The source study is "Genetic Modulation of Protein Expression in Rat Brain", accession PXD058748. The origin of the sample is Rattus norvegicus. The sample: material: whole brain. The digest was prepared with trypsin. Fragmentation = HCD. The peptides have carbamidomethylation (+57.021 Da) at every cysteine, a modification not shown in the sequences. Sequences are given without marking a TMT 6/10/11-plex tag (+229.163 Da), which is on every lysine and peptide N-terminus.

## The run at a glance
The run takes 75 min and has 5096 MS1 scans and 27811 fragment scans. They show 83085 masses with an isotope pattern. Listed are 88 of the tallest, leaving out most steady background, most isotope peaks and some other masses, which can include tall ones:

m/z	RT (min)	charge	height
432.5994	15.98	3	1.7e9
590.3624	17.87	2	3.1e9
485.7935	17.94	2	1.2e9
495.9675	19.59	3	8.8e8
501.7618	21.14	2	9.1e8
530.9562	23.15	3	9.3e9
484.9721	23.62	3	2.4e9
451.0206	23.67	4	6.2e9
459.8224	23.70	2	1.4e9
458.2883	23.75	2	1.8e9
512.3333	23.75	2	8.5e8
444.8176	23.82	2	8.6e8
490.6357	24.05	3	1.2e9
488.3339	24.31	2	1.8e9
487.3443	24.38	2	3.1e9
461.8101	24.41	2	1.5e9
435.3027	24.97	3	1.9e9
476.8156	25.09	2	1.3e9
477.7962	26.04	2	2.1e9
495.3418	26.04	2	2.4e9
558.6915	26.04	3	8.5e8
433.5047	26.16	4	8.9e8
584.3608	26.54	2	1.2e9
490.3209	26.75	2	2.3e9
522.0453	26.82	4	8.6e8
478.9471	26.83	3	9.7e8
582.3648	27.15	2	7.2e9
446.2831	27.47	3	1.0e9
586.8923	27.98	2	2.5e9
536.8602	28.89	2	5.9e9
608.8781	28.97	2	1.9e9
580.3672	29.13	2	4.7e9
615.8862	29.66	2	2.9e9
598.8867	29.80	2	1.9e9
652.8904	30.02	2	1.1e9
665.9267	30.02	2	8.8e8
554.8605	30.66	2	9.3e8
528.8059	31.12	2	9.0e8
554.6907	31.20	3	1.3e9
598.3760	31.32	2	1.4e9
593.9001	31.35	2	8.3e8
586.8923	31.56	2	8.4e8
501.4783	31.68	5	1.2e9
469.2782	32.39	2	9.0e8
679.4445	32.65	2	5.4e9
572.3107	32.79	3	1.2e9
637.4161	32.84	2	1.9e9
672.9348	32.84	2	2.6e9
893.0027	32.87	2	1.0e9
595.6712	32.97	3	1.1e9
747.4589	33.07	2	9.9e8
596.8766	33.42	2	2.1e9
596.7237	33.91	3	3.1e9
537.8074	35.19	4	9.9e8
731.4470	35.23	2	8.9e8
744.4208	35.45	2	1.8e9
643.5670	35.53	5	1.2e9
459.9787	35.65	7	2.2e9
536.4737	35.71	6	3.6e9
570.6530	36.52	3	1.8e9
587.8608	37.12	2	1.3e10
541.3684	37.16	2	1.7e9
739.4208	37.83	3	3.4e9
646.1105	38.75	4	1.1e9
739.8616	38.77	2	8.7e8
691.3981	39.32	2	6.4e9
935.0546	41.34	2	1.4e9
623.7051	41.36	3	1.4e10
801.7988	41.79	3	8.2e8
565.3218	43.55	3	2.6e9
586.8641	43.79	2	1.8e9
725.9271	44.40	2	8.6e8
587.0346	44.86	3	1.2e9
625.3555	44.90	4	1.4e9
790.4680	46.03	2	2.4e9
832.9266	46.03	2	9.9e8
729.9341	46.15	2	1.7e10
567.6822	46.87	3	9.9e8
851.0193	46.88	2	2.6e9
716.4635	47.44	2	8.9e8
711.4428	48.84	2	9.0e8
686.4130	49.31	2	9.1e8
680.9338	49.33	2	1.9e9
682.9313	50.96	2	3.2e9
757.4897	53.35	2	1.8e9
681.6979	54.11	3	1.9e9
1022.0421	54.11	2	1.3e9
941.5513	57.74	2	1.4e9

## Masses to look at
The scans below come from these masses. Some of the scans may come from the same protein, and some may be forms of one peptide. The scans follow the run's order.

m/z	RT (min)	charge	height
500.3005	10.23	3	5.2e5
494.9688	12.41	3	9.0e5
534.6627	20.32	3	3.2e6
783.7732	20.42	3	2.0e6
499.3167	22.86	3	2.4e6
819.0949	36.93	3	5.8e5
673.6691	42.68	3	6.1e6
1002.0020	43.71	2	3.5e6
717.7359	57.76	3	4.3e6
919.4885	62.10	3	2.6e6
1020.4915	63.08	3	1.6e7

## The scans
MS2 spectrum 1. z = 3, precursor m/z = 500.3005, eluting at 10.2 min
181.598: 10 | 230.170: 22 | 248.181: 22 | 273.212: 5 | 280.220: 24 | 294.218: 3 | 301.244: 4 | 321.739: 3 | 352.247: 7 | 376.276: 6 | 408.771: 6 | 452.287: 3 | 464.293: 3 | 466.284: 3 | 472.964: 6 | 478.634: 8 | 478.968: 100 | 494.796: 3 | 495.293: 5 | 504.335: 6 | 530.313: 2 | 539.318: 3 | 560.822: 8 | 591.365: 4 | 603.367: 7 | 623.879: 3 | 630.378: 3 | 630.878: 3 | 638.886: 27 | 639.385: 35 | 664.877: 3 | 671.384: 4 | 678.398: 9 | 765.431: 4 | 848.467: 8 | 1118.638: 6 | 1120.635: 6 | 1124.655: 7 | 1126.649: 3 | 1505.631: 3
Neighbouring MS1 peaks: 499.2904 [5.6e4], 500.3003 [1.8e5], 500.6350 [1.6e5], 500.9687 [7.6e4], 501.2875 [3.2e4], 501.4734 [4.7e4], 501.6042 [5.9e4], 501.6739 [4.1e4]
Possible sequences:
- KM[Oxidation]SSSGAK - 90%
Source protein: 2',3'-cyclic-nucleotide 3'-phosphodiesterase (Cnp, P13233)
Annotated peaks:
- 376.276: y1
- 504.335: y3
- 591.365: y4
- 678.398: y5
- 765.431: y6
- 294.218: b1++
- 848.467: y7-CH4SO
- 478.968: precursor-CH4SO+++
- 230.170: intact tag

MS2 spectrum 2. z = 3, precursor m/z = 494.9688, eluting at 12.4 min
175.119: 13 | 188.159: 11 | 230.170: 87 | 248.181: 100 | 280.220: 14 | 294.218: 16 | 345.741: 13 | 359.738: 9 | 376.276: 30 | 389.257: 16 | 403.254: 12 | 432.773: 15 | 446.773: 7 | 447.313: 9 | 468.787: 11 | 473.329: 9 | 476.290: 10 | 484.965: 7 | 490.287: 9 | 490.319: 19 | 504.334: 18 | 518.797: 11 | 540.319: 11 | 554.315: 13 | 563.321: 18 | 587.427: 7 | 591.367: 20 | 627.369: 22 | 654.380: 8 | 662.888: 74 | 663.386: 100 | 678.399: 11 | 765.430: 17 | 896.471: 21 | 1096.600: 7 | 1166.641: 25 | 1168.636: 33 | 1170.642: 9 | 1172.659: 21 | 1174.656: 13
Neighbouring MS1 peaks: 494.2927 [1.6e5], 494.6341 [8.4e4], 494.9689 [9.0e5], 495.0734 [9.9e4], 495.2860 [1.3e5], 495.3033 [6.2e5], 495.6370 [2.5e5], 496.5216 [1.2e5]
Relative to scan 1, this peptide measures about 16.00 Da lighter. The peaks in common include scan 1's b1++, y1, y3, y4, y5 and y6.
Possible sequences:
- KMSSSGAK - 99%
Source protein: 2',3'-cyclic-nucleotide 3'-phosphodiesterase (Cnp, P13233)
Annotated peaks:
- 376.276: y1
- 447.313: y2
- 504.334: y3
- 591.367: y4
- 678.399: y5
- 765.430: y6
- 896.471: y7
- 587.427: b1
- 294.218: b1++
- 359.738: b2++
- 403.254: b3++
- 446.773: b4++
- 490.287: b5++
- 518.797: b6++
- 554.315: b7++
- 230.170: intact tag

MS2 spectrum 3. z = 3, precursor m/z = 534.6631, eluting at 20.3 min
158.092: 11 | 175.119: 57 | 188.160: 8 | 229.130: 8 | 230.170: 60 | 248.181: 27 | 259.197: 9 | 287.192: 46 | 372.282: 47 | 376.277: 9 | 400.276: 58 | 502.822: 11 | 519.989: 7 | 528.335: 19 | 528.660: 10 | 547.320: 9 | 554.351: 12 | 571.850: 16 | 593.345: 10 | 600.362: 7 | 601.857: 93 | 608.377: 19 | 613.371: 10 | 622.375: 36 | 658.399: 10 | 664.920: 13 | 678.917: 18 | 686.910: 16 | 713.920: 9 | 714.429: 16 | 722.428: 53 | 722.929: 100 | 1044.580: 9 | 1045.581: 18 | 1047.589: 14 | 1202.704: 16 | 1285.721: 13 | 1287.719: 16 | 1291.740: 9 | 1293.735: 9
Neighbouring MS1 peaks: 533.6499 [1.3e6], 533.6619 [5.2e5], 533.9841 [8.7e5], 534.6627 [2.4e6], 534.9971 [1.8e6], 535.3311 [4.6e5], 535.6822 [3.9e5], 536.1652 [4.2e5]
Possible sequences:
- GLPGSGKSTLAR - 99%
Source protein: 2',3'-cyclic-nucleotide 3'-phosphodiesterase (Cnp, P13233)
Annotated peaks:
- 175.119: y1
- 547.320: y5
- 1202.704: y10
- 601.857: y10++
- 658.399: y11++
- 287.192: b1
- 400.276: b2
- 554.351: b4
- 528.335: b7++
- 571.850: b8++
- 622.375: b9++
- 678.917: b10++
- 714.429: b11++
- 158.092: y1-NH3
- 229.130: y2-NH3
- 593.345: y10-NH3++
- 613.371: b9-H2O++
- 259.197: a1
- 372.282: a2
- 528.660: precursor-H2O+++
- 230.170: intact tag

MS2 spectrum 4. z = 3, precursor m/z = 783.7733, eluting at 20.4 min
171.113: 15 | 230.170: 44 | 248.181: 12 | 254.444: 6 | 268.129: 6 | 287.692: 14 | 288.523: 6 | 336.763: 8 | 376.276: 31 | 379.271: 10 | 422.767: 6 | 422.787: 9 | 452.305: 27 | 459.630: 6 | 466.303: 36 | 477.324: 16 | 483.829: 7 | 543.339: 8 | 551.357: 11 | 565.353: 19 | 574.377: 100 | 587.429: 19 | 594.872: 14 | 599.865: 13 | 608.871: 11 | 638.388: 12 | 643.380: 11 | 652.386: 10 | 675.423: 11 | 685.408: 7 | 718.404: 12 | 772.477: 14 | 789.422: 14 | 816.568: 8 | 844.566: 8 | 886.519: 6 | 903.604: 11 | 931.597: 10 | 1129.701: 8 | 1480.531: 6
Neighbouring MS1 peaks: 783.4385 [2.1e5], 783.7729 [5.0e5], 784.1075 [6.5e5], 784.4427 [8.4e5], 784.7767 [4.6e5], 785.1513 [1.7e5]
Possible sequences:
- KLGSSPTSSCNPTPTK - 99%
Source protein: Sperm antigen with calponin homology and coiled-coil domains 1 (Specc1, A0A0G2K5D7)
Annotated peaks:
- 376.276: y1
- 477.324: y2
- 574.377: y3
- 287.692: y3++
- 675.423: y4
- 772.477: y5
- 886.519: y6
- 587.429: b1
- 379.271: b3++
- 844.566: b4
- 422.787: b4++
- 931.597: b5
- 466.303: b5++
- 1129.701: b7
- 565.353: b7++
- 608.871: b8++
- 652.386: b9++
- 789.422: b11++
- 599.865: b8-H2O++
- 643.380: b9-H2O++
- 816.568: a4
- 903.604: a5
- 171.113: internal LG
- 230.170: intact tag

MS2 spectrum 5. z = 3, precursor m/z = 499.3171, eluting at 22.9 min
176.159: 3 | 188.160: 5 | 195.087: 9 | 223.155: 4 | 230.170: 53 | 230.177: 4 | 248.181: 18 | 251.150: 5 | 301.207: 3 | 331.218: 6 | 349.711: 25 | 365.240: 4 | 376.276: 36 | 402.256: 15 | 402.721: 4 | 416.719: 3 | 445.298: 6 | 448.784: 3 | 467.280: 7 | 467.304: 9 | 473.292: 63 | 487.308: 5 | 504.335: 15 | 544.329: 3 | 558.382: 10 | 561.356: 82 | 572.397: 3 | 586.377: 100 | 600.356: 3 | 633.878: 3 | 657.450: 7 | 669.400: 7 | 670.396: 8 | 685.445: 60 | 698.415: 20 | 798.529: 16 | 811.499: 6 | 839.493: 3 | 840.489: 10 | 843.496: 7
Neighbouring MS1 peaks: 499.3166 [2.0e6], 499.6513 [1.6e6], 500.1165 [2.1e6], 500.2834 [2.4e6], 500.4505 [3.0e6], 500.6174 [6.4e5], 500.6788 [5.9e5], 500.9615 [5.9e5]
Possible sequences:
- TAALVLHGQK - 99%
Source protein: Family with sequence similarity 114, member A2 (Fam114a2, A0ABK0LAK6)
Annotated peaks:
- 376.276: y1
- 504.335: y2
- 561.356: y3
- 698.415: y4
- 349.711: y4++
- 811.499: y5
- 331.218: b1
- 402.256: b2
- 473.292: b3
- 586.377: b4
- 685.445: b5
- 798.529: b6
- 487.308: y2-NH3
- 544.329: y3-NH3
- 445.298: a3
- 558.382: a4
- 657.450: a5
- 195.087: internal HG
- 223.155: internal LH-CO
- 251.150: internal LH
- 230.170: intact tag

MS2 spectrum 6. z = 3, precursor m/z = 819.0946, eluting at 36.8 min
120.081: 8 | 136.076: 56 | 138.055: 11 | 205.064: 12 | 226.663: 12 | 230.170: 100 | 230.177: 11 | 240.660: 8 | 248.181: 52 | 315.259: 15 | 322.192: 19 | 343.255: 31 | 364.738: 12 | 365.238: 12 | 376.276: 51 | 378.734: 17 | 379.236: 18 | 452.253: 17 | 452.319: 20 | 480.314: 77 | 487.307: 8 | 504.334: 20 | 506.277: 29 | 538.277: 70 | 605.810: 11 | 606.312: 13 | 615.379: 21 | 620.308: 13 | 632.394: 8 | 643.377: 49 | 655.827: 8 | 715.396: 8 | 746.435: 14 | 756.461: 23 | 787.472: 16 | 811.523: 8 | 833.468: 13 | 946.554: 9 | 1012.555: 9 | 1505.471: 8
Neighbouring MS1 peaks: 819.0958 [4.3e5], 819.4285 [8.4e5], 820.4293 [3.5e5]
Possible sequences:
- LHYIM[Oxidation]GDYAEALSNQQK - 99%
Source protein: Clustered mitochondria protein homolog (Cluh, A0A0U1RRV5)
Annotated peaks:
- 376.276: y1
- 504.334: y2
- 632.394: y3
- 746.435: y4
- 833.468: y5
- 946.554: y6
- 343.255: b1
- 480.314: b2
- 240.660: b2++
- 643.377: b3
- 322.192: b3++
- 756.461: b4
- 378.734: b4++
- 452.253: b5++
- 538.277: b7++
- 487.307: y2-NH3
- 315.259: a1
- 452.319: a2
- 615.379: a3
- 205.064: internal M[Oxidation]G
- 136.076: immonium Y
- 230.170: intact tag

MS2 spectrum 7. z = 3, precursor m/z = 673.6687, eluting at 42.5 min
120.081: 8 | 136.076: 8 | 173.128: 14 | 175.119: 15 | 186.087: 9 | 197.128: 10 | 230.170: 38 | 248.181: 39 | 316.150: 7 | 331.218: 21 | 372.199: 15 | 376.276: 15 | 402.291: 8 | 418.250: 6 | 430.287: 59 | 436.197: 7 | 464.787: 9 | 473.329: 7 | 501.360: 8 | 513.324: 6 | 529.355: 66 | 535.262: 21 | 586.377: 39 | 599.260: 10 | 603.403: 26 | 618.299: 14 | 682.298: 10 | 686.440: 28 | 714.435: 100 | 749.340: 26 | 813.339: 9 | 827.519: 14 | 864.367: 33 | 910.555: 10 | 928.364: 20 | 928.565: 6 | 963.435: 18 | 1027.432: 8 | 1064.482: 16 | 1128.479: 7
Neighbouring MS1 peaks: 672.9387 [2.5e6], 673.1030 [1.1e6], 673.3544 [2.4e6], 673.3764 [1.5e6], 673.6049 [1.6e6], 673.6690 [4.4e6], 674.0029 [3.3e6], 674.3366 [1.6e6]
Possible sequences:
- TVVGQITVDM[Oxidation]MYGGM[Oxidation]R - 60%
- TVVGQITVDMM[Oxidation]YGGM[Oxidation]R - 40%
Localization is not certain.
Source protein: Citrate synthase, mitochondrial (Cs, Q8VHF5)
Annotated peaks (first sequence):
- 175.119: y1
- 436.197: y4
- 599.260: y5
- 331.218: b1
- 430.287: b2
- 529.355: b3
- 586.377: b4
- 714.435: b5
- 827.519: b6
- 928.565: b7
- 372.199: y4-CH4SO
- 535.262: y5-CH4SO
- 813.339: y7-CH4SO
- 928.364: y8-CH4SO
- 1027.432: y9-CH4SO
- 1128.479: y10-CH4SO
- 910.555: b7-H2O
- 402.291: a2
- 501.360: a3
- 686.440: a5
- 186.087: internal GQ
- 316.150: internal TVD
- 136.076: immonium Y
- 230.170: intact tag

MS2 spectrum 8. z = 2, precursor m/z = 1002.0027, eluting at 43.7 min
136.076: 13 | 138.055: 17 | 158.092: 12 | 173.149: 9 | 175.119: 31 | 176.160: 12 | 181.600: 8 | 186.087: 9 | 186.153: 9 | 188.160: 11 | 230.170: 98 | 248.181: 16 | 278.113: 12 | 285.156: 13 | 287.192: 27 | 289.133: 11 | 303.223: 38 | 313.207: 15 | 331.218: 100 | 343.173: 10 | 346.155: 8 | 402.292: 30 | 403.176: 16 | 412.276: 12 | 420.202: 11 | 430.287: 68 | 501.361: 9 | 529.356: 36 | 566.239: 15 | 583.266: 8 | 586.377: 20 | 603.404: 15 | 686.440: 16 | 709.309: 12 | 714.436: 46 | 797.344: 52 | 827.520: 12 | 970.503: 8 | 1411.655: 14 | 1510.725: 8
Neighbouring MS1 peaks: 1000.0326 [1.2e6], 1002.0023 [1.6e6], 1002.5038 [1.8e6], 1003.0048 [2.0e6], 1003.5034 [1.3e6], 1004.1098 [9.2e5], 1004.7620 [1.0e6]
Possible sequences:
- TVVGQITVDM[Oxidation]MYGGMR - 70%
- TVVGQITVDMM[Oxidation]YGGMR - 30%
Localization is not certain.
Source protein: Citrate synthase, mitochondrial (Cs, Q8VHF5)
Annotated peaks (first sequence):
- 175.119: y1
- 420.202: y4
- 583.266: y5
- 331.218: b1
- 430.287: b2
- 529.356: b3
- 586.377: b4
- 714.436: b5
- 827.520: b6
- 158.092: y1-NH3
- 289.133: y2-NH3
- 346.155: y3-NH3
- 403.176: y4-NH3
- 566.239: y5-NH3
- 797.344: y7-CH4SO
- 412.276: b2-H2O
- 303.223: a1
- 402.292: a2
- 501.361: a3
- 686.440: a5
- 186.087: internal GQ
- 278.113: internal YGG
- 285.156: internal VGQ
- 136.076: immonium Y
- 230.170: intact tag

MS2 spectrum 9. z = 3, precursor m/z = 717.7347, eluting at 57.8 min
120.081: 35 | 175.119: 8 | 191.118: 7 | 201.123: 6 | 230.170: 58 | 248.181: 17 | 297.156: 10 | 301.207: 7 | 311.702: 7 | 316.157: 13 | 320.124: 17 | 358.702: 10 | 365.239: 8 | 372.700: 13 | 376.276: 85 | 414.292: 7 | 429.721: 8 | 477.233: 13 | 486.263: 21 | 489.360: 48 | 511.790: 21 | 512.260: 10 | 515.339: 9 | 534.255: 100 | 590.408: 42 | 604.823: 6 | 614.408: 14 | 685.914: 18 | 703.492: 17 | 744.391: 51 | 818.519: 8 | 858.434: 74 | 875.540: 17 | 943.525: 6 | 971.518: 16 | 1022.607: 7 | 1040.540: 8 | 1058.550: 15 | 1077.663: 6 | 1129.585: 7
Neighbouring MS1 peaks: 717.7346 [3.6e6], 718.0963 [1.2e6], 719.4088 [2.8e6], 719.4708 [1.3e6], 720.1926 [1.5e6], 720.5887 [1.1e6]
Possible sequences:
- SCGPLNLSAFGDLTIK - 99%
Source protein: Multivesicular body subunit 12A (Mvb12a, Q6P777)
Annotated peaks:
- 376.276: y1
- 489.360: y2
- 590.408: y3
- 703.492: y4
- 818.519: y5
- 875.540: y6
- 1022.607: y7
- 477.233: b2
- 534.255: b3
- 744.391: b5
- 858.434: b6
- 971.518: b7
- 1058.550: b8
- 1129.585: b9
- 1040.540: b8-H2O
- 943.525: a7
- 201.123: internal LS
- 320.124: internal FGD
- 120.081: immonium F
- 230.170: intact tag

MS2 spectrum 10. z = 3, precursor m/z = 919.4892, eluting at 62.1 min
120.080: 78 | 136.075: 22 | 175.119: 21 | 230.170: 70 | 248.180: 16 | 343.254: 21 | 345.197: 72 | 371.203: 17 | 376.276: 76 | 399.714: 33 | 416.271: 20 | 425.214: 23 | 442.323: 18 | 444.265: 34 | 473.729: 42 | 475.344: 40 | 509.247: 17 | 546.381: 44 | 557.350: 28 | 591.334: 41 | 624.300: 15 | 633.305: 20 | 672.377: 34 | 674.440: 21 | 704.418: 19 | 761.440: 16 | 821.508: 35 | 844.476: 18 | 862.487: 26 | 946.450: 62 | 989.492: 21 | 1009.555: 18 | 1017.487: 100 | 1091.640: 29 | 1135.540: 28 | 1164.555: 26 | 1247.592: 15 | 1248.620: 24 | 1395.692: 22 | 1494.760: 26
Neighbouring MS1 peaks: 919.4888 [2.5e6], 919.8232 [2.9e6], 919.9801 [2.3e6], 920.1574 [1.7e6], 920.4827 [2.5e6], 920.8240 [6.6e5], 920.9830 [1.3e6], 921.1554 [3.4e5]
Possible sequences:
- IVDDCGGAFTMGVIGGGVFQAVK - 99%
Source protein: Translocase of inner mitochondrial membrane 17b (Timm17b, A0A8J8XD91)
Annotated peaks:
- 376.276: y1
- 475.344: y2
- 546.381: y3
- 674.440: y4
- 821.508: y5
- 1091.640: y9
- 343.254: b1
- 442.323: b2
- 557.350: b3
- 672.377: b4
- 946.450: b7
- 1017.487: b8
- 1164.555: b9
- 1247.592: b10-H2O
- 989.492: a8
- 120.080: immonium F
- 230.170: intact tag

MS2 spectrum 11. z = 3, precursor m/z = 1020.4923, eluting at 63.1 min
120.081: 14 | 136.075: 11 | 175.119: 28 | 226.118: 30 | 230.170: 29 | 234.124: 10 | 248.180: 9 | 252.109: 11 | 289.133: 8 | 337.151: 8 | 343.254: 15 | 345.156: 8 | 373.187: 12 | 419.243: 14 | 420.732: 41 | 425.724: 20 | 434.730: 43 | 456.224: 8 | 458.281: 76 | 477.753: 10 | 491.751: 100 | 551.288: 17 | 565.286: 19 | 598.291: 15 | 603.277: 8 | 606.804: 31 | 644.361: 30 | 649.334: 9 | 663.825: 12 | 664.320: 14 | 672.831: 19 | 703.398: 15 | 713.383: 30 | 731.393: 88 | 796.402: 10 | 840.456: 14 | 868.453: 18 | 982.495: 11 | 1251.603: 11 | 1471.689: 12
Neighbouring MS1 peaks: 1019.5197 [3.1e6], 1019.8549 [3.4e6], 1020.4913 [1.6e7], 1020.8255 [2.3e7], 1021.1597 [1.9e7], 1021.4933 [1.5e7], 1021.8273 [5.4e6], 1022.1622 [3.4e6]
Possible sequences:
- LDWSHNFTNMLGYTEPQFTELMR - 99%
Source protein: a variant or close relative of Citrate synthase, mitochondrial (Cs, Q8VHF5)
Annotated peaks:
- 175.119: y1
- 419.243: y3
- 649.334: y5
- 796.402: y6
- 1251.603: y10
- 1471.689: y12
- 343.254: b1
- 458.281: b2
- 644.361: b3
- 731.393: b4
- 868.453: b5
- 434.730: b5++
- 982.495: b6
- 491.751: b6++
- 565.286: b7++
- 672.831: b9++
- 289.133: y2-NH3
- 713.383: b4-H2O
- 425.724: b5-H2O++
- 606.804: b8-H2O++
- 663.825: b9-H2O++
- 664.320: b9-NH3++
- 703.398: a4
- 840.456: a5
- 226.118: internal PQ
- 252.109: internal HN
- 373.187: internal PQF
- 603.277: internal PQFTE
- 120.081: immonium F
- 136.075: immonium Y
- 230.170: intact tag

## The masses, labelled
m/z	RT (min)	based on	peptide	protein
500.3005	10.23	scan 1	KM[Oxidation]SSSGAK	Cnp
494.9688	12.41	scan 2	KMSSSGAK	Cnp
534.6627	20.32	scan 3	GLPGSGKSTLAR	Cnp
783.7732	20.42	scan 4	KLGSSPTSSCNPTPTK	Specc1
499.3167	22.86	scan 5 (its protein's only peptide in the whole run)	TAALVLHGQK	Fam114a2 (rests on one peptide)
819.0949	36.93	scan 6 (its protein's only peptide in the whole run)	LHYIM[Oxidation]GDYAEALSNQQK	Cluh (rests on one peptide)
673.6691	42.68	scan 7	TVVGQITVDM[Oxidation]MYGGM[Oxidation]R (site uncertain)	Cs
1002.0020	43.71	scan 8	TVVGQITVDM[Oxidation]MYGGMR (site uncertain)	Cs
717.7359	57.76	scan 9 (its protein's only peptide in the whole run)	SCGPLNLSAFGDLTIK	Mvb12a (rests on one peptide)
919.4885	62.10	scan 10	IVDDCGGAFTMGVIGGGVFQAVK	Timm17b
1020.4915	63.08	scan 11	LDWSHNFTNMLGYTEPQFTELMR	a variant or close relative of Cs

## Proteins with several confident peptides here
- Scans 1, 2 and 3: 2 peptides of 2',3'-cyclic-nucleotide 3'-phosphodiesterase (Cnp, P13233). These scans cover residues 20-27 and 57-68 of its 420 residues.
- Scans 7, 8 and 11: 2 peptides of Citrate synthase, mitochondrial (Cs, Q8VHF5) or of its close relatives.